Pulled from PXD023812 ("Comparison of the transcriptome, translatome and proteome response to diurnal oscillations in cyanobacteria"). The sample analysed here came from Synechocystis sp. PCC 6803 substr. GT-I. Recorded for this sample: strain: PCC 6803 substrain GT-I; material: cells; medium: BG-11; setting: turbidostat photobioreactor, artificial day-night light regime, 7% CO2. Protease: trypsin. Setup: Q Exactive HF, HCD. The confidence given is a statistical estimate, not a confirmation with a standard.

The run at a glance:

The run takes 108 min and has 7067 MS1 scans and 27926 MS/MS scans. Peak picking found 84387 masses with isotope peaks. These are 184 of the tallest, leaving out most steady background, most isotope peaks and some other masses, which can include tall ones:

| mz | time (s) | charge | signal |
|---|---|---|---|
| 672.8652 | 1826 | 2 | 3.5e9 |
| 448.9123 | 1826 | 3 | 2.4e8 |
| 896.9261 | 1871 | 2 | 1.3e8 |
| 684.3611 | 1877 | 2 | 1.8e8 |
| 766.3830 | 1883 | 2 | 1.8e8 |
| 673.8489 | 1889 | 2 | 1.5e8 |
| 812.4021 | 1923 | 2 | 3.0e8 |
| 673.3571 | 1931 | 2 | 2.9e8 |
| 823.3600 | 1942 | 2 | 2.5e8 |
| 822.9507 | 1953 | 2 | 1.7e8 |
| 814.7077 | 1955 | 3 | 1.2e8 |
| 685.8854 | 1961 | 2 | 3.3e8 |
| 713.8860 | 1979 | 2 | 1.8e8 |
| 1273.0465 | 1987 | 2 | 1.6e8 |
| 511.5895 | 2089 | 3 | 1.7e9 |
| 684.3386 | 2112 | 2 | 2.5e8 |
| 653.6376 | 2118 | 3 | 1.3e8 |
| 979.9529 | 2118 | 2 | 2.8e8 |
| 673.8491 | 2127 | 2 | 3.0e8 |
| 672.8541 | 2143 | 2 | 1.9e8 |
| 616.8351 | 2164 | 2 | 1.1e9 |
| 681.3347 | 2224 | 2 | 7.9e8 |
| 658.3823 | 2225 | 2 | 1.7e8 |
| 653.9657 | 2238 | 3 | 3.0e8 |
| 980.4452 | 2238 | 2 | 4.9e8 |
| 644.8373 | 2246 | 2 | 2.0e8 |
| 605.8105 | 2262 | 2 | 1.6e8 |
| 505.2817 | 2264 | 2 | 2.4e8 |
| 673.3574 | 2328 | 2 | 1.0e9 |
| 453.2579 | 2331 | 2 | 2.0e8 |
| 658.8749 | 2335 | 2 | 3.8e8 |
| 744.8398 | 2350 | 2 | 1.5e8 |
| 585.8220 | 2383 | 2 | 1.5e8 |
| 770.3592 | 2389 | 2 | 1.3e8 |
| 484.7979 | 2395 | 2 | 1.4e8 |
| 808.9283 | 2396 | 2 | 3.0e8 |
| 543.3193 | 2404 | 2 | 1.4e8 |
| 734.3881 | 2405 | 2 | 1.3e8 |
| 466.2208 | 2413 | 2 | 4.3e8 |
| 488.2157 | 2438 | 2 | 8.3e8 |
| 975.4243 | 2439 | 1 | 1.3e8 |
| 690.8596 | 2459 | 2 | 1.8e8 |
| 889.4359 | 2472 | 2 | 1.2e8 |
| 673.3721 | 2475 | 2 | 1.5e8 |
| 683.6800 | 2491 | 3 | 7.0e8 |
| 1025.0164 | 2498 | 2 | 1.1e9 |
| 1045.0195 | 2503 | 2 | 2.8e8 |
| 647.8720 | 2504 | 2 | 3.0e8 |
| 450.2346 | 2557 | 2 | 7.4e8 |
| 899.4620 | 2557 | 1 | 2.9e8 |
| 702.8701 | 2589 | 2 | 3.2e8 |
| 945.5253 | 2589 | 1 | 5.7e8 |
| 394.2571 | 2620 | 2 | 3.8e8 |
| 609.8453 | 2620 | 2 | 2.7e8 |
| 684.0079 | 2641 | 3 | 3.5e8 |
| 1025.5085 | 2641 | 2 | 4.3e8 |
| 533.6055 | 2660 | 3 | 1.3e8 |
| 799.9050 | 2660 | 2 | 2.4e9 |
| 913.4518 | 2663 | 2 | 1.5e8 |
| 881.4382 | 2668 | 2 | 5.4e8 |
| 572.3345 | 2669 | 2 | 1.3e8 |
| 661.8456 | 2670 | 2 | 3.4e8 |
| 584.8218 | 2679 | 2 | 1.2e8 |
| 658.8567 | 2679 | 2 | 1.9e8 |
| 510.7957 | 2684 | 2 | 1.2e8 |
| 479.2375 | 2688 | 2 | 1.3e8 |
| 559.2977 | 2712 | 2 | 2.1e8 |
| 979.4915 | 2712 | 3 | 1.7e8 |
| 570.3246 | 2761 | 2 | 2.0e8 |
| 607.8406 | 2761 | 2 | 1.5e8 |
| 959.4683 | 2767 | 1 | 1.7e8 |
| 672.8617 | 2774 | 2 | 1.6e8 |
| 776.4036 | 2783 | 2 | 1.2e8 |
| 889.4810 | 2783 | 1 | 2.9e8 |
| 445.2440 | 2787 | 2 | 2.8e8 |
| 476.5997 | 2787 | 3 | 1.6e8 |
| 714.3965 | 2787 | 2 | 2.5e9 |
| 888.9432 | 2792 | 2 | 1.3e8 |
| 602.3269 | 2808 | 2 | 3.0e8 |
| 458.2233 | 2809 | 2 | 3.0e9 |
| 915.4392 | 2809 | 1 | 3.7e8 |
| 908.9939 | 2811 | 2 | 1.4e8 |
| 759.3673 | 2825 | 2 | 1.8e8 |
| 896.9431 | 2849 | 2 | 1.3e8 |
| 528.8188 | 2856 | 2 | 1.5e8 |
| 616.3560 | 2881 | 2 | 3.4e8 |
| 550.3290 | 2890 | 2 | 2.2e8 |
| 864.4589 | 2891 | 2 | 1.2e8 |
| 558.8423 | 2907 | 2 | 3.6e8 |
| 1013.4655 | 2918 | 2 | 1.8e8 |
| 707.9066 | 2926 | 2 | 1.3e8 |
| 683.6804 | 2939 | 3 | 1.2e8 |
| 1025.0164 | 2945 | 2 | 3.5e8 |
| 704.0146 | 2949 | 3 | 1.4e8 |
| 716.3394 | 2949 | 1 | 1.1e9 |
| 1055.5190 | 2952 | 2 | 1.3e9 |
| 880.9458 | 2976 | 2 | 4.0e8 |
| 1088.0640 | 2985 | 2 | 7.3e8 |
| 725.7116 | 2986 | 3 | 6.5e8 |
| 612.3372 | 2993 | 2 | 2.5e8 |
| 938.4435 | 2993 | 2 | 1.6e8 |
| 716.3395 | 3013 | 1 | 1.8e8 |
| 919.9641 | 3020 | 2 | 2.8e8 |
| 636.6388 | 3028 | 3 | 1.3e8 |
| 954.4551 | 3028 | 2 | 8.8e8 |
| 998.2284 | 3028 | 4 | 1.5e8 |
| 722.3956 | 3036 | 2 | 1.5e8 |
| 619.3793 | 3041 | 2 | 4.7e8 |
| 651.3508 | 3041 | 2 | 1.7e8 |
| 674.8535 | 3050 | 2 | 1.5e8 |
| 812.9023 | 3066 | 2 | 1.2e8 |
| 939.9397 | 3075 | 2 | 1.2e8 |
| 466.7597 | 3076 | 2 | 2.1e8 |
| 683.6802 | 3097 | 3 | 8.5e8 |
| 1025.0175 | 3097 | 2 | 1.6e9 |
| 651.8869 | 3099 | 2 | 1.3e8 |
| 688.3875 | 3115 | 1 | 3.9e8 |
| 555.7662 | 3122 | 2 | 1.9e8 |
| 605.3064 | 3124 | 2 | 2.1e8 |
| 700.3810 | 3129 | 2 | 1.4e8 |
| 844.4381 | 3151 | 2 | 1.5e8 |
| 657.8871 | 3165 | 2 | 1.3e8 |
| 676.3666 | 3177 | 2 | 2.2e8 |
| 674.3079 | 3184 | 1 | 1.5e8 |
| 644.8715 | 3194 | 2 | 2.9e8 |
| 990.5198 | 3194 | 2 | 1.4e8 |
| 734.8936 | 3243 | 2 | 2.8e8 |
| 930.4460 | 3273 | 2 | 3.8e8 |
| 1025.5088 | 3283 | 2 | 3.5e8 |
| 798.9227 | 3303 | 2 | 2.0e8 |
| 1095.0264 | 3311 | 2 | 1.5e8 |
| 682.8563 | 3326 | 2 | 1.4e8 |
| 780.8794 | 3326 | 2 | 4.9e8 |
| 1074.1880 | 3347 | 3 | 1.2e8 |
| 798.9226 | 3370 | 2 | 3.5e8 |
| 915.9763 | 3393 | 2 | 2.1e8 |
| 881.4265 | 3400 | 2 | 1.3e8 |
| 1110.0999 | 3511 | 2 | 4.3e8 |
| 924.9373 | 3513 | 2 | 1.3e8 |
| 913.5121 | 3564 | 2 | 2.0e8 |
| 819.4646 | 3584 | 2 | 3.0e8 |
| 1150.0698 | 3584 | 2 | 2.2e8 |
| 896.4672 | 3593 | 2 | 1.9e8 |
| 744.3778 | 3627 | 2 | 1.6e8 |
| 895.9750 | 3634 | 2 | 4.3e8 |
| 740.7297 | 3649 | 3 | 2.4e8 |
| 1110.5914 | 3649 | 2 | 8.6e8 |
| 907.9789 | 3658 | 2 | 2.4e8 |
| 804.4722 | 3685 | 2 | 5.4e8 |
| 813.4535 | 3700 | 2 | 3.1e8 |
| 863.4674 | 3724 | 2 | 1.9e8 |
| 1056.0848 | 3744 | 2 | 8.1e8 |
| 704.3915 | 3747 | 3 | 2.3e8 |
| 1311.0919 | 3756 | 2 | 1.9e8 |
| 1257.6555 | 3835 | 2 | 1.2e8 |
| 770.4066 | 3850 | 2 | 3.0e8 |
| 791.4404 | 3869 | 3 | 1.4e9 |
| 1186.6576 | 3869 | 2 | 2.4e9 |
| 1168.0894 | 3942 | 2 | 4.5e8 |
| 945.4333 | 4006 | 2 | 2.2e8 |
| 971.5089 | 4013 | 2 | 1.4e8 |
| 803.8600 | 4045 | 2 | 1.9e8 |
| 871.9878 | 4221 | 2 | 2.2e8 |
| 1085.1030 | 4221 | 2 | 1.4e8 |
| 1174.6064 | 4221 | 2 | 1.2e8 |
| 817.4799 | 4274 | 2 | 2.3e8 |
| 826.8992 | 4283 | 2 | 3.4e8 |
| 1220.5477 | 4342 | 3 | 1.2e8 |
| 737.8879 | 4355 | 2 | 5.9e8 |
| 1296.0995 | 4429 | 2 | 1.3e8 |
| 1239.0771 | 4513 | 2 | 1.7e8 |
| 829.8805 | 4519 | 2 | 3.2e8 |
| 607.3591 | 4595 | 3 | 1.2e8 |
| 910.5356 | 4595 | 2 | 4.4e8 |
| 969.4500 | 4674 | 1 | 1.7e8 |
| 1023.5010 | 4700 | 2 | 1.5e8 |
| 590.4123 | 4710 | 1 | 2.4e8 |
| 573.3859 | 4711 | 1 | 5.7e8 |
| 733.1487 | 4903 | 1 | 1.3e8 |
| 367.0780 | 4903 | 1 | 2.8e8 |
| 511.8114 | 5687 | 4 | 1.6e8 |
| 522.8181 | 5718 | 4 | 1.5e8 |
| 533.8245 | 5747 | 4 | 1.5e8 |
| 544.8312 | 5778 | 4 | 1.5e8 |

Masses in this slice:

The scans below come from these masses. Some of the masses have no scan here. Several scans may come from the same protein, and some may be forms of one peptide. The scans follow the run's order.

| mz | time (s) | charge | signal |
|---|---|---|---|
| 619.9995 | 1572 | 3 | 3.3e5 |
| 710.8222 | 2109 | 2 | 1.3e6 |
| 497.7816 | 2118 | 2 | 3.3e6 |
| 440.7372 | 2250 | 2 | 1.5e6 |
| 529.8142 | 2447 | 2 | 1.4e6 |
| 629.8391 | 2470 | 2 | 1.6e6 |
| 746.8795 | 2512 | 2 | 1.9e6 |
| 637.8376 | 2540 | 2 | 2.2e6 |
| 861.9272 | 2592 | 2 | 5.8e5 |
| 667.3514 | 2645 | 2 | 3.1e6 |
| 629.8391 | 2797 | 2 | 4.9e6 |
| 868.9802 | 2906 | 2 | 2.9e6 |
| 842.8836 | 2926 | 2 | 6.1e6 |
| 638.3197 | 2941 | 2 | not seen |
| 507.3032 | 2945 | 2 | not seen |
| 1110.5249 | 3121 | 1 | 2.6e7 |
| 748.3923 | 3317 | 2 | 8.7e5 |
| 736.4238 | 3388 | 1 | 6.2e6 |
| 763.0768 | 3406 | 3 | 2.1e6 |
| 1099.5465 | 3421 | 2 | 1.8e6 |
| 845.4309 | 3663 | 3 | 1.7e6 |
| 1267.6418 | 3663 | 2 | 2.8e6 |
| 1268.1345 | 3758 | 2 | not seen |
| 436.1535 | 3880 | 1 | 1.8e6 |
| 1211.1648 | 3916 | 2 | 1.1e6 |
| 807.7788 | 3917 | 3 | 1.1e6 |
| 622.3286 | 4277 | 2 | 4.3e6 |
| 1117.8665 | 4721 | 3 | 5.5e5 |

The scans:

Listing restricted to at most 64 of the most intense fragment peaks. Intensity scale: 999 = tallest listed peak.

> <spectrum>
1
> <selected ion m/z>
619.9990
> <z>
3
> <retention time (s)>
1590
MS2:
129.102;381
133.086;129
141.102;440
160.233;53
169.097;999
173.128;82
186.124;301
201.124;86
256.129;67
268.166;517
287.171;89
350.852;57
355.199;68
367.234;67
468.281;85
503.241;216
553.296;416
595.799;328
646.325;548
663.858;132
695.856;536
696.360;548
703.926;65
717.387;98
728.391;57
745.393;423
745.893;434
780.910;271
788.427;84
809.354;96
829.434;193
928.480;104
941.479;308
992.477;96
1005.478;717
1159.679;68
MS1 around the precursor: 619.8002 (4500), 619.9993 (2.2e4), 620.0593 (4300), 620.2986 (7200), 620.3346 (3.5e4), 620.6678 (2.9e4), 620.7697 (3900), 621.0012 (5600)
Sequence: ISPAVVTGKPVTM[Oxidation]GGSQGR 90%
Assignments:
m/z 809.354: y8
m/z 1005.478: y10
m/z 503.241: y10++
m/z 595.799: y12++
m/z 646.325: y13++
m/z 695.856: y14++
m/z 745.393: y15++
m/z 780.910: y16++
m/z 829.434: y17++
m/z 553.296: y17+++
m/z 201.124: b2
m/z 468.281: b5
m/z 941.479: y10-CH4SO
m/z 663.858: y14-CH4SO++
m/z 173.128: a2
m/z 256.129: internal SPA
m/z 268.166: internal PAV
m/z 287.171: internal TGK
m/z 355.199: internal SPAV
m/z 367.234: internal PAVV
m/z 696.360: y14++ 13C
m/z 745.893: y15++ 13C

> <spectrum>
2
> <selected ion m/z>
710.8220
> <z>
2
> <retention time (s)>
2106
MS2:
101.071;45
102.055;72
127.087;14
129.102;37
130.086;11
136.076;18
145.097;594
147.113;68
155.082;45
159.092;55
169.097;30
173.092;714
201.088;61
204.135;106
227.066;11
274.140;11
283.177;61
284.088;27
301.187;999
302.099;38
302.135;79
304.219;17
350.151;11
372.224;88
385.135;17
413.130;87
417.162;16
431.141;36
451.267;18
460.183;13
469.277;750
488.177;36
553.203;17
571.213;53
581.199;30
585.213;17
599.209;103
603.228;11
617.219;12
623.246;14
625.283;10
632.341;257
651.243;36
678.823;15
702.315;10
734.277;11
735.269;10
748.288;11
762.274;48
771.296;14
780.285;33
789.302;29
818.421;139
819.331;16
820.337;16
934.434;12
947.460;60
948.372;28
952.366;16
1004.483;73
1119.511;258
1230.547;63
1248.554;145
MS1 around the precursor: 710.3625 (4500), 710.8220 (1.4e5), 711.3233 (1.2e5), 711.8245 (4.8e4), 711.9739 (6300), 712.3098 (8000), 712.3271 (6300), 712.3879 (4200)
Sequence: TAEN[Deamidated]GEWYPAPGK 99%
Assignments:
m/z 147.113: y1
m/z 204.135: y2
m/z 301.187: y3
m/z 372.224: y4
m/z 469.277: y5
m/z 632.341: y6
m/z 818.421: y7
m/z 947.460: y8
m/z 1004.483: y9
m/z 1119.511: y10
m/z 1248.554: y11
m/z 173.092: b2
m/z 302.135: b3
m/z 417.162: b4
m/z 603.228: b6
m/z 789.302: b7
m/z 952.366: b8
m/z 129.102: y1-H2O
m/z 130.086: y1-NH3
m/z 283.177: y3-H2O
m/z 1230.547: y11-H2O
m/z 155.082: b2-H2O
m/z 585.213: b6-H2O
m/z 771.296: b7-H2O
m/z 145.097: a2
m/z 274.140: a3
m/z 702.315: precursor-NH3++
m/z 169.097: internal PA
m/z 201.088: internal AE
m/z 284.088: internal EN[Deamidated]G-H2O
m/z 302.099: internal EN[Deamidated]G
m/z 350.151: internal WY
m/z 431.141: internal EN[Deamidated]GE
m/z 488.177: internal N[Deamidated]GEW
m/z 102.055: imm E
m/z 136.076: imm Y
m/z 159.092: imm W

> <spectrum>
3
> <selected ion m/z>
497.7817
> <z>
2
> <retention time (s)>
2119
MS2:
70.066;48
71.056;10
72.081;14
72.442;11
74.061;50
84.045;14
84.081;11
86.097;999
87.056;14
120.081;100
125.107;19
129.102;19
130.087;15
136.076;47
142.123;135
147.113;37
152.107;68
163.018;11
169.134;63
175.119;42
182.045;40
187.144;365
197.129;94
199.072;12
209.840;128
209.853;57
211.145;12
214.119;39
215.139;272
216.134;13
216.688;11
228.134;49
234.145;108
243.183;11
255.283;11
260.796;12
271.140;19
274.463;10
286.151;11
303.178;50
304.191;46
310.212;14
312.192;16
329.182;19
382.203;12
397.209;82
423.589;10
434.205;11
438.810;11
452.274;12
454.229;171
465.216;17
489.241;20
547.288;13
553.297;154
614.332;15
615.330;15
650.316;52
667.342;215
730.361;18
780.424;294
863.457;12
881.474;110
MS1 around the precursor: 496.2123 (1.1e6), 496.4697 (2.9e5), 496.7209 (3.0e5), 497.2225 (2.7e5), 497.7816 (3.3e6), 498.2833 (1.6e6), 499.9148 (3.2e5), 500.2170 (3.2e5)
Sequence: LTLNVGYSK 99%
Assignments:
m/z 147.113: y1
m/z 234.145: y2
m/z 397.209: y3
m/z 454.229: y4
m/z 553.297: y5
m/z 667.342: y6
m/z 780.424: y7
m/z 881.474: y8
m/z 215.139: b2
m/z 129.102: y1-H2O
m/z 130.087: y1-NH3
m/z 216.134: y2-H2O
m/z 650.316: y6-NH3
m/z 382.203: y7-NH3++
m/z 863.457: y8-H2O
m/z 197.129: b2-H2O
m/z 310.212: b3-H2O
m/z 187.144: a2
m/z 214.119: internal NV
m/z 228.134: internal LN
m/z 271.140: internal NVG
m/z 329.182: internal TLN
m/z 434.205: internal NVGY
m/z 72.081: imm V
m/z 74.061: imm T
m/z 84.081: imm K-NH3
m/z 86.097: imm L/I
m/z 87.056: imm N
m/z 136.076: imm Y

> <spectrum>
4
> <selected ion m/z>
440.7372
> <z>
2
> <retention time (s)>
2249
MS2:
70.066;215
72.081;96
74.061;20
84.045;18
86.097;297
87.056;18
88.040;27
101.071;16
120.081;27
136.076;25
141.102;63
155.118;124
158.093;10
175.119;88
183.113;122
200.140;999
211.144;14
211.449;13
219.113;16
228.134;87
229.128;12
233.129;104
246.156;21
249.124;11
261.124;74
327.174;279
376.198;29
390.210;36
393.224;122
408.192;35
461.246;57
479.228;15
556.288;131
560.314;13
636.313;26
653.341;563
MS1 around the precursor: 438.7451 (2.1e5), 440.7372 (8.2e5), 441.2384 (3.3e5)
Sequence: NIPYFAR 99%
Assignments:
m/z 175.119: y1
m/z 246.156: y2
m/z 393.224: y3
m/z 556.288: y4
m/z 653.341: y5
m/z 327.174: y5++
m/z 228.134: b2
m/z 158.093: y1-NH3
m/z 229.128: y2-NH3
m/z 376.198: y3-NH3
m/z 636.313: y5-NH3
m/z 87.056: a1
m/z 200.140: a2
m/z 211.144: internal IP
m/z 219.113: internal FA
m/z 233.129: internal PY-CO
m/z 261.124: internal PY
m/z 408.192: internal PYF
m/z 479.228: internal PYFA
m/z 70.066: imm P
m/z 86.097: imm L/I
m/z 120.081: imm F
m/z 136.076: imm Y

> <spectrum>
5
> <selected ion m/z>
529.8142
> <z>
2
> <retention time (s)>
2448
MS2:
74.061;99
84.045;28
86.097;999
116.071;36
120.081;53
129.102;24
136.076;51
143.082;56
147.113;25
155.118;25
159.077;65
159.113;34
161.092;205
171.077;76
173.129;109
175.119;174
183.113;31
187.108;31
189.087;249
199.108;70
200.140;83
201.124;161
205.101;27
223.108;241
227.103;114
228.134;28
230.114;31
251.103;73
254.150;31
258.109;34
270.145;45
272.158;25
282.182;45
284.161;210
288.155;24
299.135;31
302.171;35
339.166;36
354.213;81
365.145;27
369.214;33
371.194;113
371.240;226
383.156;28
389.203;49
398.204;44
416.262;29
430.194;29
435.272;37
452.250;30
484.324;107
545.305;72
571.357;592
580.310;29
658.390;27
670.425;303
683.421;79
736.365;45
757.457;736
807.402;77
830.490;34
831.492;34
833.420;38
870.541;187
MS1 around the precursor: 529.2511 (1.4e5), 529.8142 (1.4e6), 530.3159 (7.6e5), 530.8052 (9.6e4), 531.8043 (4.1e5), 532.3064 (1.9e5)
Sequence: TSLSVSIPVR 99%
Assignments:
m/z 175.119: y1
m/z 371.240: y3
m/z 484.324: y4
m/z 571.357: y5
m/z 670.425: y6
m/z 757.457: y7
m/z 870.541: y8
m/z 189.087: b2
m/z 302.171: b3
m/z 389.203: b4
m/z 354.213: y3-NH3
m/z 171.077: b2-H2O
m/z 284.161: b3-H2O
m/z 371.194: b4-H2O
m/z 74.061: a1
m/z 161.092: a2
m/z 159.113: internal SV-CO
m/z 173.129: internal SL-CO
m/z 183.113: internal SL-H2O
m/z 187.108: internal SV
m/z 201.124: internal SL
m/z 270.145: internal SLS-H2O
m/z 288.155: internal SLS
m/z 86.097: imm L/I

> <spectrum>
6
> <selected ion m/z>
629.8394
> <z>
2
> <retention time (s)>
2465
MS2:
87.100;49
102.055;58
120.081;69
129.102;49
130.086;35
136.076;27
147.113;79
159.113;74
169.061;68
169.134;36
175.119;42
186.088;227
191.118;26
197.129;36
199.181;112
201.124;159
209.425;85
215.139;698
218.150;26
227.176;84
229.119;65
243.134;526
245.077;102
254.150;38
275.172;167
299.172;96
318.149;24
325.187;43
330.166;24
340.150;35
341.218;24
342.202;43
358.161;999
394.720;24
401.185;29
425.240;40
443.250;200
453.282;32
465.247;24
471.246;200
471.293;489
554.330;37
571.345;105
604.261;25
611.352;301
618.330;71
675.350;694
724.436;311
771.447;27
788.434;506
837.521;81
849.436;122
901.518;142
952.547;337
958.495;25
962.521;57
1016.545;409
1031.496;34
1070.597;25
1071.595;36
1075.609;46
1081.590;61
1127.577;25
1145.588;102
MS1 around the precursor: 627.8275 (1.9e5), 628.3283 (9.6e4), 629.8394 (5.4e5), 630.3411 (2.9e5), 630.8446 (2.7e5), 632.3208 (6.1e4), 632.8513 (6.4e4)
Sequence: IEDILGM[Oxidation]PVGAK 99%
Assignments:
m/z 147.113: y1
m/z 218.150: y2
m/z 275.172: y3
m/z 471.293: y5
m/z 618.330: y6
m/z 675.350: y7
m/z 788.434: y8
m/z 394.720: y8++
m/z 901.518: y9
m/z 1016.545: y10
m/z 1145.588: y11
m/z 243.134: b2
m/z 358.161: b3
m/z 471.246: b4
m/z 129.102: y1-H2O
m/z 130.086: y1-NH3
m/z 201.124: y2-NH3
m/z 554.330: y6-CH4SO
m/z 611.352: y7-CH4SO
m/z 724.436: y8-CH4SO
m/z 837.521: y9-CH4SO
m/z 952.547: y10-CH4SO
m/z 1081.590: y11-CH4SO
m/z 1127.577: y11-H2O
m/z 340.150: b3-H2O
m/z 215.139: a2
m/z 330.166: a3
m/z 443.250: a4
m/z 169.134: internal PV-CO
m/z 197.129: internal PV
m/z 199.181: internal IL-CO
m/z 227.176: internal IL
m/z 229.119: internal DI
m/z 245.077: internal ED
m/z 254.150: internal PVG
m/z 318.149: internal LGM[Oxidation]
m/z 325.187: internal PVGA
m/z 342.202: internal DIL
m/z 401.185: internal GM[Oxidation]PV
m/z 102.055: imm E

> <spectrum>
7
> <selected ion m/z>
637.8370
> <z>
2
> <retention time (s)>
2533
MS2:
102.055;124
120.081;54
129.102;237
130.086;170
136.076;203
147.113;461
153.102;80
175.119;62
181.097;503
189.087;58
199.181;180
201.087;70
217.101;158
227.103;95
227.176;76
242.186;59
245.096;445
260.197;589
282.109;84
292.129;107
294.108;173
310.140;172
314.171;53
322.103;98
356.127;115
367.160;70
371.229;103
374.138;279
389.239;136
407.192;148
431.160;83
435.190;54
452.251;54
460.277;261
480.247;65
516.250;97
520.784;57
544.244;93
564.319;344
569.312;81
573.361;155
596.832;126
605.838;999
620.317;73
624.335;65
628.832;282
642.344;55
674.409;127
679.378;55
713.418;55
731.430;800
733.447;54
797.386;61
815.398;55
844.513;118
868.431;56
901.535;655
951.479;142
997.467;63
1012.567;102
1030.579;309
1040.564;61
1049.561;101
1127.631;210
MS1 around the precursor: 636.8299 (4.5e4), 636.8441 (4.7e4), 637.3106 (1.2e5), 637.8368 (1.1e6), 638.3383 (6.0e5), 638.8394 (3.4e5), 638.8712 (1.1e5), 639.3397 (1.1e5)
Sequence: M[Oxidation]PEGLGTIAELK 99%
Assignments:
m/z 147.113: y1
m/z 260.197: y2
m/z 389.239: y3
m/z 460.277: y4
m/z 573.361: y5
m/z 674.409: y6
m/z 731.430: y7
m/z 844.513: y8
m/z 901.535: y9
m/z 1030.579: y10
m/z 1127.631: y11
m/z 564.319: y11++
m/z 245.096: b2
m/z 374.138: b3
m/z 431.160: b4
m/z 544.244: b5
m/z 815.398: b8
m/z 129.102: y1-H2O
m/z 130.086: y1-NH3
m/z 242.186: y2-H2O
m/z 371.229: y3-H2O
m/z 713.418: y7-H2O
m/z 1012.567: y10-H2O
m/z 181.097: b2-CH4SO
m/z 310.140: b3-CH4SO
m/z 356.127: b3-H2O
m/z 367.160: b4-CH4SO
m/z 480.247: b5-CH4SO
m/z 797.386: b8-H2O
m/z 868.431: b9-H2O
m/z 951.479: b10-CH4SO
m/z 997.467: b10-H2O
m/z 217.101: a2
m/z 516.250: a5
m/z 605.838: precursor-CH4SO++
m/z 628.832: precursor-H2O++
m/z 201.087: internal AE
m/z 227.103: internal PE
m/z 314.171: internal IAE
m/z 102.055: imm E

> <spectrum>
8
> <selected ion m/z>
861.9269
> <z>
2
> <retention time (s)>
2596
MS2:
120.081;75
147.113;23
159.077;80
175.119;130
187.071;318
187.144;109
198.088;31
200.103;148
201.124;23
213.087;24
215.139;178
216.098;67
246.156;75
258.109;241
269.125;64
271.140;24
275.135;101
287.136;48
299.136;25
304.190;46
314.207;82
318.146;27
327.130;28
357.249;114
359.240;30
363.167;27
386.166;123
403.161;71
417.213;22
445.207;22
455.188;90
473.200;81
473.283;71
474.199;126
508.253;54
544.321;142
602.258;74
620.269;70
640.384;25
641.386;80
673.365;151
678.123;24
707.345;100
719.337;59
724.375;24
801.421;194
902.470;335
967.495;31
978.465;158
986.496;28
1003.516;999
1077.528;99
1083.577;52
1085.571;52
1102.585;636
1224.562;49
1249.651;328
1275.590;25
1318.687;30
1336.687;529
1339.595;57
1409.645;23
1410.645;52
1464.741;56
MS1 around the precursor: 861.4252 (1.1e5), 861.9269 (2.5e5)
Sequence: TLVANM[Oxidation]VDGVAQGFER 95%
Assignments:
m/z 175.119: y1
m/z 508.253: y4
m/z 707.345: y6
m/z 978.465: y9
m/z 1077.528: y10
m/z 1224.562: y11
m/z 1409.645: y13
m/z 215.139: b2
m/z 314.207: b3
m/z 287.136: y2-NH3
m/z 187.144: a2
m/z 120.081: imm F
Apparently also in the isolation window: DAAQSFVTTQEANLAR [z=2] - b2 187.071, y2 246.156, b3 258.109, y3 359.240, b4 386.166, b5 473.200, y4 473.283, y5 544.321, b6 620.269, y6 673.365, b7 719.337, y7 801.421, y8 902.470, y9 1003.516, y10 1102.585, y11 1249.651, y12 1336.687, y13 1464.741

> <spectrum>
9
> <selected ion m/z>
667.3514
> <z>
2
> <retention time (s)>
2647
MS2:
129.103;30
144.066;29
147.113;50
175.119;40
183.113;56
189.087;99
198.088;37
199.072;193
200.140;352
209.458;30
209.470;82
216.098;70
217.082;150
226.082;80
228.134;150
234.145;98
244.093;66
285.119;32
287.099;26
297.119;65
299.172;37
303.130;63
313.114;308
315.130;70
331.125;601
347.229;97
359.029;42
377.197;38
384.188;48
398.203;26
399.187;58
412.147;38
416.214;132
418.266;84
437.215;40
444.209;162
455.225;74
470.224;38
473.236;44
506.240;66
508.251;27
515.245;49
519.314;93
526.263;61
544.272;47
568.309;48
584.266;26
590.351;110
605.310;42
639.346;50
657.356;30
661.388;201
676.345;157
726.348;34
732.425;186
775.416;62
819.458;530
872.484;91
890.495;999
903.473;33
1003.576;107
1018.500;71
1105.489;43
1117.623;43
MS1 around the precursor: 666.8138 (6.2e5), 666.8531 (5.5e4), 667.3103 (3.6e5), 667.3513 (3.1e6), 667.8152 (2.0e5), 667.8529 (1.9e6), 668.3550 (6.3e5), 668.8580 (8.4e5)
Sequence: DTNIASAAATALSK 99%
Assignments:
m/z 147.113: y1
m/z 234.145: y2
m/z 347.229: y3
m/z 418.266: y4
m/z 519.314: y5
m/z 590.351: y6
m/z 661.388: y7
m/z 732.425: y8
m/z 819.458: y9
m/z 890.495: y10
m/z 1003.576: y11
m/z 1117.623: y12
m/z 217.082: b2
m/z 331.125: b3
m/z 444.209: b4
m/z 515.245: b5
m/z 129.103: y1-H2O
m/z 872.484: y10-H2O
m/z 199.072: b2-H2O
m/z 313.114: b3-H2O
m/z 584.266: b6-H2O
m/z 726.348: b8-H2O
m/z 189.087: a2
m/z 303.130: a3
m/z 416.214: a4
m/z 198.088: internal TN-H2O
m/z 200.140: internal NI-CO
m/z 216.098: internal TN
m/z 228.134: internal NI
m/z 299.172: internal NIA

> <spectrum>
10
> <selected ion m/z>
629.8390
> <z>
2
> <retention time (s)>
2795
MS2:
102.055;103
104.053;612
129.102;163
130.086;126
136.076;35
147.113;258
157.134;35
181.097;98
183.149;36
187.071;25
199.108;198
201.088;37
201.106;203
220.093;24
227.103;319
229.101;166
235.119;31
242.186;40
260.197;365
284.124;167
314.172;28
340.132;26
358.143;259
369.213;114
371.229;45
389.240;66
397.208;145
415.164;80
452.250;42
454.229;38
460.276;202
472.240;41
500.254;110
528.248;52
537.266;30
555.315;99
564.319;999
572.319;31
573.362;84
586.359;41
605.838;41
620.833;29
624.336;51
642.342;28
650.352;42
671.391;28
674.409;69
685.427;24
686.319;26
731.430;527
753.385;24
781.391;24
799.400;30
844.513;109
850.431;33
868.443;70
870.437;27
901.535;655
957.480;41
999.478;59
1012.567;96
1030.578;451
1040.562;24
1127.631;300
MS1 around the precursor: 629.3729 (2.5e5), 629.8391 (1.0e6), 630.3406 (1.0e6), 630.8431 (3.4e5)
Relative to scan 7, this peptide measures about 16.00 Da lighter. Recurring here: that scan's y5, y6, y7, y8, y9, y10, y11 and y11++. Moved by the same mass: that scan's b2 to 229.101, b3 to 358.143, b4 to 415.164, b5 to 528.248, b8 to 799.400.
Sequence: MPEGLGTIAELK 99%
Assignments:
m/z 147.113: y1
m/z 260.197: y2
m/z 389.240: y3
m/z 460.276: y4
m/z 573.362: y5
m/z 674.409: y6
m/z 731.430: y7
m/z 844.513: y8
m/z 901.535: y9
m/z 1030.578: y10
m/z 1127.631: y11
m/z 564.319: y11++
m/z 229.101: b2
m/z 358.143: b3
m/z 415.164: b4
m/z 528.248: b5
m/z 686.319: b7
m/z 799.400: b8
m/z 870.437: b9
m/z 999.478: b10
m/z 129.102: y1-H2O
m/z 130.086: y1-NH3
m/z 242.186: y2-H2O
m/z 371.229: y3-H2O
m/z 1012.567: y10-H2O
m/z 555.315: y11-H2O++
m/z 340.132: b3-H2O
m/z 781.391: b8-H2O
m/z 201.106: a2
m/z 500.254: a5
m/z 620.833: precursor-H2O++
m/z 187.071: internal EG
m/z 199.108: internal PE-CO
m/z 201.088: internal AE
m/z 227.103: internal PE
m/z 284.124: internal PEG
m/z 314.172: internal IAE
m/z 397.208: internal PEGL
m/z 454.229: internal PEGLG
m/z 102.055: imm E
m/z 104.053: imm M

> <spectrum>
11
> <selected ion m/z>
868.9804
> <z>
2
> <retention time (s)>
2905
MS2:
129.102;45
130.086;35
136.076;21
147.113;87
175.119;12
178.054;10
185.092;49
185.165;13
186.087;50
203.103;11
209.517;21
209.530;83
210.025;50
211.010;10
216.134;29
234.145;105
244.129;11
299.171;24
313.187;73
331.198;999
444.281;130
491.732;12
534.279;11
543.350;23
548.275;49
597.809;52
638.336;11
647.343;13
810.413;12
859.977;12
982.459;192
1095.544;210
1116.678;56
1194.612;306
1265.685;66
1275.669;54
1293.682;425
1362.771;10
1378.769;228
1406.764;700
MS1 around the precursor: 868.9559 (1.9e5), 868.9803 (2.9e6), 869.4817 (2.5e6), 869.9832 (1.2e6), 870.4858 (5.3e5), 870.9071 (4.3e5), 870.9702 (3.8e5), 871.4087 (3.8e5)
Sequence: [Gln->pyro-Glu]-QNVTLRDGDIVVIPSK 99%
Assignments:
m/z 147.113: y1
m/z 234.145: y2
m/z 331.198: y3
m/z 444.281: y4
m/z 543.350: y5
m/z 810.413: b7
m/z 982.459: b9
m/z 491.732: b9++
m/z 1095.544: b10
m/z 548.275: b10++
m/z 1194.612: b11
m/z 597.809: b11++
m/z 1293.682: b12
m/z 647.343: b12++
m/z 1406.764: b13
m/z 129.102: y1-H2O
m/z 130.086: y1-NH3
m/z 216.134: y2-H2O
m/z 313.187: y3-H2O
m/z 1275.669: b12-H2O
m/z 638.336: b12-H2O++
m/z 1265.685: a12
m/z 1378.769: a13
m/z 859.977: precursor-H2O++
m/z 185.092: internal PS

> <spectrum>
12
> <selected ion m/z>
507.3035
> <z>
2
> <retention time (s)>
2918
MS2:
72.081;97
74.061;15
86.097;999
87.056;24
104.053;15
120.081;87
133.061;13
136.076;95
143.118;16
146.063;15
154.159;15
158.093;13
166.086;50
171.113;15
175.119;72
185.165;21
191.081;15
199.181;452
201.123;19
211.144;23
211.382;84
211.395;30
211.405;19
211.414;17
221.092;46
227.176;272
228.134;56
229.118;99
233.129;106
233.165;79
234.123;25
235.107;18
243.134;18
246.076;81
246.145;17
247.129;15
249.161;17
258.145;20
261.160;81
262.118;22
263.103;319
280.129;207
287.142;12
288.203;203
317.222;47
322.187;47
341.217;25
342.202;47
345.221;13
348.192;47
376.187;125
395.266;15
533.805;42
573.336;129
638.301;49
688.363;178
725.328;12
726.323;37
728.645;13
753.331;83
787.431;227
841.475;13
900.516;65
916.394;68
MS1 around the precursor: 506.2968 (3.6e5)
Sequence: ILVDGIDIR 99%
Assignments:
m/z 175.119: y1
m/z 288.203: y2
m/z 573.336: y5
m/z 688.363: y6
m/z 787.431: y7
m/z 900.516: y8
m/z 227.176: b2
m/z 158.093: y1-NH3
m/z 199.181: a2
m/z 143.118: internal GI-CO
m/z 171.113: internal GI
m/z 201.123: internal ID-CO
m/z 229.118: internal ID
m/z 342.202: internal IDI
m/z 72.081: imm V
m/z 86.097: imm L/I

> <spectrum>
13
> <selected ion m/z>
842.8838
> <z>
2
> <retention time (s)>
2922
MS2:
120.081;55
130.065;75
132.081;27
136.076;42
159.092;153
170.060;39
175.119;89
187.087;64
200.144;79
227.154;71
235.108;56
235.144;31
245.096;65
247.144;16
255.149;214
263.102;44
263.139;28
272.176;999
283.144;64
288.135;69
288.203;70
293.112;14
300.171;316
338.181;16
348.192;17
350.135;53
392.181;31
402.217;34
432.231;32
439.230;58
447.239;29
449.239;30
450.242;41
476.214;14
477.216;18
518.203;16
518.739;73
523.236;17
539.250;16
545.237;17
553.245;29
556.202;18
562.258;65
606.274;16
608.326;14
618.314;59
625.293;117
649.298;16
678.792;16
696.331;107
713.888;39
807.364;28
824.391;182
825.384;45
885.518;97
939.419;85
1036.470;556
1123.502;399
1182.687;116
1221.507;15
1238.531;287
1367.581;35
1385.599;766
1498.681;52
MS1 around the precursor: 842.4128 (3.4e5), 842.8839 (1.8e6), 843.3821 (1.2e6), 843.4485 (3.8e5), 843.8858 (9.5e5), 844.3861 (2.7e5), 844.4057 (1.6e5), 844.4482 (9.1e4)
Sequence: WIFDSPDQAGETYR 99%
Assignments:
m/z 175.119: y1
m/z 338.181: y2
m/z 439.230: y3
m/z 625.293: y5
m/z 696.331: y6
m/z 824.391: y7
m/z 939.419: y8
m/z 1036.470: y9
m/z 518.739: y9++
m/z 1123.502: y10
m/z 1238.531: y11
m/z 1385.599: y12
m/z 1498.681: y13
m/z 300.171: b2
m/z 447.239: b3
m/z 649.298: b5
m/z 807.364: y7-NH3
m/z 553.245: y10-H2O++
m/z 1221.507: y11-NH3
m/z 1367.581: y12-H2O
m/z 272.176: a2
m/z 235.108: internal FD-CO
m/z 263.102: internal FD
m/z 350.135: internal FDS
m/z 120.081: imm F
m/z 136.076: imm Y
m/z 159.092: imm W

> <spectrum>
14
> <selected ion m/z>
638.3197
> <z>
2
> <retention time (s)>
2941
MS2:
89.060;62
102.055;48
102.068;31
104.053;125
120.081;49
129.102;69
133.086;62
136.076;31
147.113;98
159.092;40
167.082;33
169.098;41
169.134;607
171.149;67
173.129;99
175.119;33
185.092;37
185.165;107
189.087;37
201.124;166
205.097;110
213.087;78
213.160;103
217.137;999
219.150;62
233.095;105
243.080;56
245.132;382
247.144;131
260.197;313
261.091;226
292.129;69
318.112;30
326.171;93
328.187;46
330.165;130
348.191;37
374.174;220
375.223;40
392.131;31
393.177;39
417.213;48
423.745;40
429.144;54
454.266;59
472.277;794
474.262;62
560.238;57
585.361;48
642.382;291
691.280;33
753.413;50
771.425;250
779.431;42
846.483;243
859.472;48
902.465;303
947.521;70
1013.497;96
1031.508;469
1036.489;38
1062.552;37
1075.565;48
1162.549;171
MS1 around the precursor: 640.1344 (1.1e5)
Sequence: IMEMEGLPDLK 99%
Assignments:
m/z 147.113: y1
m/z 260.197: y2
m/z 375.223: y3
m/z 472.277: y4
m/z 585.361: y5
m/z 642.382: y6
m/z 771.425: y7
m/z 902.465: y8
m/z 1031.508: y9
m/z 1162.549: y10
m/z 245.132: b2
m/z 374.174: b3
m/z 691.280: b6
m/z 129.102: y1-H2O
m/z 454.266: y4-H2O
m/z 753.413: y7-H2O
m/z 1013.497: y9-H2O
m/z 217.137: a2
m/z 185.092: internal PD-CO
m/z 213.087: internal PD
m/z 233.095: internal ME-CO
m/z 243.080: internal ME-H2O
m/z 261.091: internal ME
m/z 318.112: internal MEG
m/z 326.171: internal LPD
m/z 392.131: internal MEM
m/z 102.055: imm E
m/z 104.053: imm M

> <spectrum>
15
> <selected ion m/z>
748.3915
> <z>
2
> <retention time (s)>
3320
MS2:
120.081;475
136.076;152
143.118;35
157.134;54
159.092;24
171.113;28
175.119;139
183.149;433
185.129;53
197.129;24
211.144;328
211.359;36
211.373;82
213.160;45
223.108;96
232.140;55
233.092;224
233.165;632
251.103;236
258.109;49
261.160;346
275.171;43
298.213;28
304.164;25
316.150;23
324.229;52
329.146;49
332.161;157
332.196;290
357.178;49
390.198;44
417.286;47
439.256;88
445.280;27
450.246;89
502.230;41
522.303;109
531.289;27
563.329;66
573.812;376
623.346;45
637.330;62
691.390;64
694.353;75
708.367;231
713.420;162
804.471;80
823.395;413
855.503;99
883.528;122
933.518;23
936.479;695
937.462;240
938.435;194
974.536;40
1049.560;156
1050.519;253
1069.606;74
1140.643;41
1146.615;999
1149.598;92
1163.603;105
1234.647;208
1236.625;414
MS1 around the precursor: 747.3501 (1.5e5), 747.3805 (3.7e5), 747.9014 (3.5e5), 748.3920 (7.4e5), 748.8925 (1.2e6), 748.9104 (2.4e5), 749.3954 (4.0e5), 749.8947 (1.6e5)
Sequence: YSVPILDADLYAR 99%
Assignments:
m/z 175.119: y1
m/z 522.303: y4
m/z 637.330: y5
m/z 708.367: y6
m/z 823.395: y7
m/z 936.479: y8
m/z 1049.560: y9
m/z 1146.615: y10
m/z 573.812: y10++
m/z 623.346: y11++
m/z 251.103: b2
m/z 233.092: b2-H2O
m/z 332.161: b3-H2O
m/z 223.108: a2
m/z 183.149: internal PI-CO
m/z 197.129: internal VP
m/z 211.144: internal PI
m/z 324.229: internal PIL
m/z 439.256: internal PILD
m/z 136.076: imm Y

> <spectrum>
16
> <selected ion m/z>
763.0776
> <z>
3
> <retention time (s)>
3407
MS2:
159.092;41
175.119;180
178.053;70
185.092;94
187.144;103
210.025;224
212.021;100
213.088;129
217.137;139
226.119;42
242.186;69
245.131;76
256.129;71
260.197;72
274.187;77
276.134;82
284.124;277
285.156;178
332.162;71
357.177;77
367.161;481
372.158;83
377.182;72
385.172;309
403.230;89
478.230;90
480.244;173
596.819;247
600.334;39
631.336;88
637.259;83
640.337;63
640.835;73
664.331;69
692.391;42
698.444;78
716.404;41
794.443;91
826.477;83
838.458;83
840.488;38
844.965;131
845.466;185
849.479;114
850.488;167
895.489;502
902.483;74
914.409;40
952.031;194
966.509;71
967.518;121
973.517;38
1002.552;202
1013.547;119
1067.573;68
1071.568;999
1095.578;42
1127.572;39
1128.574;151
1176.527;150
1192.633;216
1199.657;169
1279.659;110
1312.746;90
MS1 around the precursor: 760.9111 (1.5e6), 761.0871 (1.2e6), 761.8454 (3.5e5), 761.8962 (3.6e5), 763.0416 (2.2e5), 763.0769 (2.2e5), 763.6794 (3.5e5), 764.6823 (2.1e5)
Sequence: [Delta:H(2)C(2)]-AGETITTFQLKPETILDEVR 85%
Assignments:
m/z 175.119: y1
m/z 274.187: y2
m/z 403.230: y3
m/z 631.336: y5
m/z 845.466: y7
m/z 1071.568: y9
m/z 1199.657: y10
m/z 600.334: y10++
m/z 1312.746: y11
m/z 794.443: y13++
m/z 844.965: y14++
m/z 895.489: y15++
m/z 952.031: y16++
m/z 1002.552: y17++
m/z 1095.578: y19++
m/z 284.124: b3
m/z 385.172: b4
m/z 367.161: b4-H2O
m/z 480.244: b5-H2O
m/z 256.129: a3
m/z 357.177: a4
m/z 242.186: internal LK
m/z 276.134: internal FQ
m/z 377.182: internal TFQ
m/z 478.230: internal TTFQ

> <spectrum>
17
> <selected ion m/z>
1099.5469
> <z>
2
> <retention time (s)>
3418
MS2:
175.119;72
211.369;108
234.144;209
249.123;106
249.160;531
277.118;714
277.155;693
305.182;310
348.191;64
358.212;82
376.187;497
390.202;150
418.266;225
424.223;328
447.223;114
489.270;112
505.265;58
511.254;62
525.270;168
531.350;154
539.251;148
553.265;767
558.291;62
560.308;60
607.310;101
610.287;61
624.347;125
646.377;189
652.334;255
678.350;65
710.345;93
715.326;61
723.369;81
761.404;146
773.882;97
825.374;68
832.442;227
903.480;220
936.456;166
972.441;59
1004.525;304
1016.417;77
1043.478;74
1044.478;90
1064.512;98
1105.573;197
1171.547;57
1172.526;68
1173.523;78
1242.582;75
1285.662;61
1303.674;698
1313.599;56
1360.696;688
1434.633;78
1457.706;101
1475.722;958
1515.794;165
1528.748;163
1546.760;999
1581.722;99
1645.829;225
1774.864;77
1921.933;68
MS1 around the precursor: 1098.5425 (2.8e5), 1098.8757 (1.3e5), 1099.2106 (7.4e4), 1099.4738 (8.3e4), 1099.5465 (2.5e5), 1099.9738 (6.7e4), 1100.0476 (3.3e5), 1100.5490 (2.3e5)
Sequence: YIFEVAN[Deamidated]GPTTTAADDILASK 99%
Assignments:
m/z 234.144: y2
m/z 305.182: y3
m/z 418.266: y4
m/z 531.350: y5
m/z 646.377: y6
m/z 761.404: y7
m/z 832.442: y8
m/z 903.480: y9
m/z 1004.525: y10
m/z 1105.573: y11
m/z 1303.674: y13
m/z 1360.696: y14
m/z 1475.722: y15
m/z 1546.760: y16
m/z 773.882: y16++
m/z 1645.829: y17
m/z 1774.864: y18
m/z 1921.933: y19
m/z 277.155: b2
m/z 424.223: b3
m/z 553.265: b4
m/z 652.334: b5
m/z 723.369: b6
m/z 1285.662: y13-H2O
m/z 1457.706: y15-H2O
m/z 1528.748: y16-H2O
m/z 249.160: a2
m/z 525.270: a4
m/z 249.123: internal FE-CO
m/z 277.118: internal FE
m/z 376.187: internal FEV
m/z 390.202: internal IFE
m/z 447.223: internal FEVA
m/z 489.270: internal IFEV

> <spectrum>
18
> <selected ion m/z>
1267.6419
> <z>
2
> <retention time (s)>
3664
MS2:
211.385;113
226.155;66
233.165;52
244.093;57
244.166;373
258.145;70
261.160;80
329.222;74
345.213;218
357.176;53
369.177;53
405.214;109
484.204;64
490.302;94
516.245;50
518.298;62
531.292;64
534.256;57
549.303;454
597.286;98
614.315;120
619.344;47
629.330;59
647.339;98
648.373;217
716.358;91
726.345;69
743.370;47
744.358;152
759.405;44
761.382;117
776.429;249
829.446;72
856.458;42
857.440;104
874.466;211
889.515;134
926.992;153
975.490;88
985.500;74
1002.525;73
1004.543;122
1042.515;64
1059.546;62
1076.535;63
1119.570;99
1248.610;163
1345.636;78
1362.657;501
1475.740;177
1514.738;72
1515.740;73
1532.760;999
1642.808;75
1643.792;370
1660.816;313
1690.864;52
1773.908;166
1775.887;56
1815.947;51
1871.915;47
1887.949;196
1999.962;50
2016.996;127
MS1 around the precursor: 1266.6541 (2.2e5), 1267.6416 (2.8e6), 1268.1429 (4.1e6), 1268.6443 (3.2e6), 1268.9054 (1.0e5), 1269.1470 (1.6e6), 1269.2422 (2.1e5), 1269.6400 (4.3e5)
Sequence: FLSGLENLQGLNEDDIQVGFTPK 99%
Assignments:
m/z 244.166: y2
m/z 345.213: y3
m/z 549.303: y5
m/z 648.373: y6
m/z 776.429: y7
m/z 889.515: y8
m/z 1004.543: y9
m/z 1119.570: y10
m/z 1248.610: y11
m/z 1362.657: y12
m/z 1475.740: y13
m/z 1532.760: y14
m/z 1660.816: y15
m/z 1773.908: y16
m/z 1887.949: y17
m/z 2016.996: y18
m/z 261.160: b2
m/z 405.214: b4
m/z 518.298: b5
m/z 647.339: b6
m/z 761.382: b7
m/z 874.466: b8
m/z 1002.525: b9
m/z 1059.546: b10
m/z 226.155: y2-H2O
m/z 531.292: y5-H2O
m/z 759.405: y7-NH3
m/z 1345.636: y12-NH3
m/z 1514.738: y14-H2O
m/z 1515.740: y14-NH3
m/z 1642.808: y15-H2O
m/z 1643.792: y15-NH3
m/z 1999.962: y18-NH3
m/z 629.330: b6-H2O
m/z 743.370: b7-H2O
m/z 744.358: b7-NH3
m/z 856.458: b8-H2O
m/z 857.440: b8-NH3
m/z 985.500: b9-NH3
m/z 1042.515: b10-NH3
m/z 233.165: a2
m/z 490.302: a5
m/z 619.344: a6
m/z 244.093: internal EN
m/z 258.145: internal LSG
m/z 357.176: internal LEN

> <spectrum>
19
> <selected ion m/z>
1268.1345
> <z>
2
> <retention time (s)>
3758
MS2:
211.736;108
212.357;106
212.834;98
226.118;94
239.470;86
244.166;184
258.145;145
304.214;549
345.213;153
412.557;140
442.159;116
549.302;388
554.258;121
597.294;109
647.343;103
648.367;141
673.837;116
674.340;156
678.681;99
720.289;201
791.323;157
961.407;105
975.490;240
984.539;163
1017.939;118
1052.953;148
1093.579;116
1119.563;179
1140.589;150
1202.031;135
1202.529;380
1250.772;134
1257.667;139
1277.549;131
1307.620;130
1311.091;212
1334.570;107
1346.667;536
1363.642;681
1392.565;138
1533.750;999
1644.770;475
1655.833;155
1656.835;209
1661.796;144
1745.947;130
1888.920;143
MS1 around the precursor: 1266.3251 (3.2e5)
Against scan 18, this peptide measures about 0.99 Da heavier. Recurring here: that scan's b6, y2, y3, y5, y6 and y10. Moved by the same mass: that scan's y12 to 1363.642, y14 to 1533.750, y15 to 1661.796, y17 to 1888.920.
Sequence: FLSGLENLQGLN[Deamidated]EDDIQVGFTPK 85%
Assignments:
m/z 244.166: y2
m/z 345.213: y3
m/z 549.302: y5
m/z 648.367: y6
m/z 1119.563: y10
m/z 1363.642: y12
m/z 1533.750: y14
m/z 1661.796: y15
m/z 1888.920: y17
m/z 647.343: b6
m/z 1644.770: y15-NH3
m/z 258.145: internal LSG

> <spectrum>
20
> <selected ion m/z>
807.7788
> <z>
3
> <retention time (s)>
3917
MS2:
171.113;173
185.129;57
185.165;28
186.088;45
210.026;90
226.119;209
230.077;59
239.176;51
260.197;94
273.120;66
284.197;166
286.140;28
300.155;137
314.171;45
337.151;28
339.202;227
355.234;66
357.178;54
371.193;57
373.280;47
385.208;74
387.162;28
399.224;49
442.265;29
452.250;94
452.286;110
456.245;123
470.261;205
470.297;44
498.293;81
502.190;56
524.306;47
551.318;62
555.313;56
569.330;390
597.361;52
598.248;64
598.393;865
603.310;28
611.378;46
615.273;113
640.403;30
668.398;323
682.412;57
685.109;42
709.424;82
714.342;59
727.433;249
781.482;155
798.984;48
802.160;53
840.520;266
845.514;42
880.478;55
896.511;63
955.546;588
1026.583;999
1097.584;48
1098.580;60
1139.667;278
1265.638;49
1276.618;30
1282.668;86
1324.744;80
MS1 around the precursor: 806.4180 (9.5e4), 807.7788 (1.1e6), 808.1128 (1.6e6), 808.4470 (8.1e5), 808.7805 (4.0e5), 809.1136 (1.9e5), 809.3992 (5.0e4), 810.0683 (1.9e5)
Sequence: VALADVVLDNSGQIADLEPQIIK 99%
Assignments:
m/z 260.197: y2
m/z 373.280: y3
m/z 598.393: y5
m/z 727.433: y6
m/z 840.520: y7
m/z 955.546: y8
m/z 1026.583: y9
m/z 1139.667: y10
m/z 1324.744: y12
m/z 171.113: b2
m/z 284.197: b3
m/z 355.234: b4
m/z 470.261: b5
m/z 569.330: b6
m/z 668.398: b7
m/z 781.482: b8
m/z 896.511: b9
m/z 1097.584: b11
m/z 1282.668: b13
m/z 709.424: y6-H2O
m/z 452.250: b5-H2O
m/z 551.318: b6-H2O
m/z 1265.638: b13-NH3
m/z 442.265: a5
m/z 640.403: a7
m/z 185.129: internal AL
m/z 186.088: internal GQ
m/z 226.119: internal PQ
m/z 230.077: internal DN
m/z 273.120: internal SGQ
m/z 286.140: internal ADV
m/z 300.155: internal LAD
m/z 314.171: internal DVV
m/z 339.202: internal PQI
m/z 371.193: internal ALAD
m/z 385.208: internal ADVV
m/z 387.162: internal NSGQ
m/z 399.224: internal LADV
m/z 452.286: internal PQII
m/z 1098.580: b11 13C

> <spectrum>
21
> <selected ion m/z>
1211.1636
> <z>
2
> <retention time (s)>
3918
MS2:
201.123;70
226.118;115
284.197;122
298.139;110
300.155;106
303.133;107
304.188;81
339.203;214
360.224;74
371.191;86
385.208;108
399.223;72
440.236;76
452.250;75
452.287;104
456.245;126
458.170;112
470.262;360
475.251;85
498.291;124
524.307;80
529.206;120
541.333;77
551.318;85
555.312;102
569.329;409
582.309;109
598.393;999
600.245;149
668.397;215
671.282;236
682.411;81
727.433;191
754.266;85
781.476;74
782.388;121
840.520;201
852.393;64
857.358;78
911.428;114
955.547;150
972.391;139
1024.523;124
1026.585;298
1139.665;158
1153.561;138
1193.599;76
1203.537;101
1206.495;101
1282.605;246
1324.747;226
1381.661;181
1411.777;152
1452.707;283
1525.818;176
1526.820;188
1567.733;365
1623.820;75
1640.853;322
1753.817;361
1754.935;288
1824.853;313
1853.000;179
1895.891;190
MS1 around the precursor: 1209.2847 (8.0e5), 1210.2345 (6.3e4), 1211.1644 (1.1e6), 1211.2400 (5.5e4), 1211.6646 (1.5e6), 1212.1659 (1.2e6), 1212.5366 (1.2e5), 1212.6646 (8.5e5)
Same neutral mass as scan 20, at another charge and at about the same time. Shared peaks include that scan's b8, y5, y6, y7, y8, y9, y10 and y12.
Sequence: VALADVVLDNSGQIADLEPQIIK 99%
Assignments:
m/z 598.393: y5
m/z 727.433: y6
m/z 840.520: y7
m/z 955.547: y8
m/z 1026.585: y9
m/z 1139.665: y10
m/z 1324.747: y12
m/z 1411.777: y13
m/z 1525.818: y14
m/z 1640.853: y15
m/z 1853.000: y17
m/z 284.197: b3
m/z 470.262: b5
m/z 569.329: b6
m/z 668.397: b7
m/z 781.476: b8
m/z 1623.820: y15-NH3
m/z 452.250: b5-H2O
m/z 551.318: b6-H2O
m/z 541.333: a6
m/z 226.118: internal PQ
m/z 300.155: internal LAD
m/z 339.203: internal PQI
m/z 371.191: internal ALAD
m/z 385.208: internal ADVV
m/z 399.223: internal LADV
m/z 452.287: internal PQII
m/z 1526.820: y14 13C

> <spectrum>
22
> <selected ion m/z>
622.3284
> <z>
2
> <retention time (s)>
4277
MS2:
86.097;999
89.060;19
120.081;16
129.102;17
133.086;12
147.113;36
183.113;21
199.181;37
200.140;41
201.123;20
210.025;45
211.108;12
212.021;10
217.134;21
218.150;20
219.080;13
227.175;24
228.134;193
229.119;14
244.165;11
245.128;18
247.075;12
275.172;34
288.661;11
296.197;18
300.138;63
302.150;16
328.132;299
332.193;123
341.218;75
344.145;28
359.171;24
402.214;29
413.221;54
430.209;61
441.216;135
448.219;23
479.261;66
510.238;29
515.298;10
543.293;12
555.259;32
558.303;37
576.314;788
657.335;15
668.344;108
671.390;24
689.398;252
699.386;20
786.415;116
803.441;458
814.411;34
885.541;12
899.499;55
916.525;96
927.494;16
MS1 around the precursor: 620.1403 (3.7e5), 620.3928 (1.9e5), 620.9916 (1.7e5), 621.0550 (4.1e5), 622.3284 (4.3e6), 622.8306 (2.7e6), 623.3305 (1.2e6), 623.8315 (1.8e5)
Sequence: C[Pyro-carbamidomethyl]ALLNLPFGGAK 70%
Assignments:
m/z 147.113: y1
m/z 218.150: y2
m/z 275.172: y3
m/z 332.193: y4
m/z 479.261: y5
m/z 576.314: y6
m/z 288.661: y6++
m/z 689.398: y7
m/z 803.441: y8
m/z 916.525: y9
m/z 328.132: b3
m/z 441.216: b4
m/z 555.259: b5
m/z 668.344: b6
m/z 129.102: y1-H2O
m/z 200.140: y2-H2O
m/z 201.123: y2-NH3
m/z 786.415: y8-NH3
m/z 899.499: y9-NH3
m/z 300.138: a3
m/z 413.221: a4
m/z 199.181: internal LL-CO
m/z 217.134: internal PF-CO
m/z 227.175: internal LL
m/z 228.134: internal LN
m/z 245.128: internal PF
m/z 302.150: internal PFG
m/z 341.218: internal LLN
m/z 359.171: internal PFGG
m/z 430.209: internal PFGGA
m/z 86.097: imm L/I
m/z 120.081: imm F

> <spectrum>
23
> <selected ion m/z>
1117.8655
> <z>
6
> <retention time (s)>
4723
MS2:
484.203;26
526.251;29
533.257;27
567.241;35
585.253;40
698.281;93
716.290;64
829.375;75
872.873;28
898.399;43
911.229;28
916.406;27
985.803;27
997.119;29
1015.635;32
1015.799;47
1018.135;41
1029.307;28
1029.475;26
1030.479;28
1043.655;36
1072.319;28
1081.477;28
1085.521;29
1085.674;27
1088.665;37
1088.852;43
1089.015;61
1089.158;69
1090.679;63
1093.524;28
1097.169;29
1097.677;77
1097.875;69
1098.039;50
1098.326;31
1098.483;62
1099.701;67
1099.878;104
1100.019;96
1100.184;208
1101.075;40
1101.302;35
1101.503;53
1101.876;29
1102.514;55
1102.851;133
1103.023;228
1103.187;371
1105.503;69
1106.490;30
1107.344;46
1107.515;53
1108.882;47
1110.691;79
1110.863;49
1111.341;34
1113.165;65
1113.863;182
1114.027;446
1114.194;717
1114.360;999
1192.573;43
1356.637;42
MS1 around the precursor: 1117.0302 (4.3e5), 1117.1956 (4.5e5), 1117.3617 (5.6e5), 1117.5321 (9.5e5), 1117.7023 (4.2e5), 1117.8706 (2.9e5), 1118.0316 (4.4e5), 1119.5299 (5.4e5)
Sequence: unknown

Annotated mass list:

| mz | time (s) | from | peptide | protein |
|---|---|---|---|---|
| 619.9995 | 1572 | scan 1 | ISPAVVTGKPVTM[Oxidation]GGSQGR | gdhA |
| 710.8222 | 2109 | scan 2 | TAEN[Deamidated]GEWYPAPGK | malQ |
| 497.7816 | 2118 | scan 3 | LTLNVGYSK | rplF |
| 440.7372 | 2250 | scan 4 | NIPYFAR | Ssr3304 protein (P74504) |
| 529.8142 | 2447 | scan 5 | TSLSVSIPVR | gdhA |
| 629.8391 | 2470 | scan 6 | IEDILGM[Oxidation]PVGAK | acnB |
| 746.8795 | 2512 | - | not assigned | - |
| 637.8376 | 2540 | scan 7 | M[Oxidation]PEGLGTIAELK | acnB |
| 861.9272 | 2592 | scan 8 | TLVANM[Oxidation]VDGVAQGFER | rplF |
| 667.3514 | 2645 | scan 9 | DTNIASAAATALSK | acnB |
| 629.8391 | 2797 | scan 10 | MPEGLGTIAELK | acnB |
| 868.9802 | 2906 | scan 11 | [Gln->pyro-Glu]-QNVTLRDGDIVVIPSK | gumB |
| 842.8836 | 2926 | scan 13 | WIFDSPDQAGETYR | phaC |
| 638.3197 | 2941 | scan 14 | IMEMEGLPDLK | acnB |
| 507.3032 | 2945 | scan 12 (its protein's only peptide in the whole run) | ILVDGIDIR | ABC transporter (P73278) (rests on one peptide) |
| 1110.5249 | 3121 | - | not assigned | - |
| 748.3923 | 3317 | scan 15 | YSVPILDADLYAR | coaE |
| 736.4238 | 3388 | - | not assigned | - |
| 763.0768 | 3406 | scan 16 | [Delta:H(2)C(2)]-AGETITTFQLKPETILDEVR | acnB |
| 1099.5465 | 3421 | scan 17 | YIFEVAN[Deamidated]GPTTTAADDILASK | gdhA |
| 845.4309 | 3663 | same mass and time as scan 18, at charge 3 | FLSGLENLQGLNEDDIQVGFTPK | phaC |
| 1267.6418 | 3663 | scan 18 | FLSGLENLQGLNEDDIQVGFTPK | phaC |
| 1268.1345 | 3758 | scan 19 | FLSGLENLQGLN[Deamidated]EDDIQVGFTPK | phaC |
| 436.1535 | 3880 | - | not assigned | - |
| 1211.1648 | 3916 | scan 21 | VALADVVLDNSGQIADLEPQIIK | coaE |
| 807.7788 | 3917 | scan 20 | VALADVVLDNSGQIADLEPQIIK | coaE |
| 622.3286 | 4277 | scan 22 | C[Pyro-carbamidomethyl]ALLNLPFGGAK (uncertain) | gdhA, if the peptide is right |
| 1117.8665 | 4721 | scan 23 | not assigned | - |

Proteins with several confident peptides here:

- Scans 1, 5 and 17: 3 peptides of NADP-specific glutamate dehydrogenase (gdhA, P54386). These scans cover residues 35-44, 166-184 and 318-338 of its 428 residues. Scan 22 may belong here too.
- Scans 3 and 8: 2 peptides of Large ribosomal subunit protein uL6 (rplF, P73306). These scans cover residues 70-85 and 103-111 of its 179 residues.
- Scans 6, 7, 9, 10, 14 and 16: 5 peptides of Aconitate hydratase B (acnB, P74582). These scans cover residues 110-123, 207-218, 311-330, 568-578 and 857-868 of its 868 residues.
- Scans 13, 18 and 19: 2 peptides of Poly(3-hydroxyalkanoate) polymerase subunit PhaC (phaC, P73390). These scans cover residues 37-59 and 269-282 of its 378 residues.
- Scans 15, 20 and 21: 2 peptides of Dephospho-CoA kinase (coaE, Q55515). These scans cover residues 32-44 and 174-196 of its 201 residues.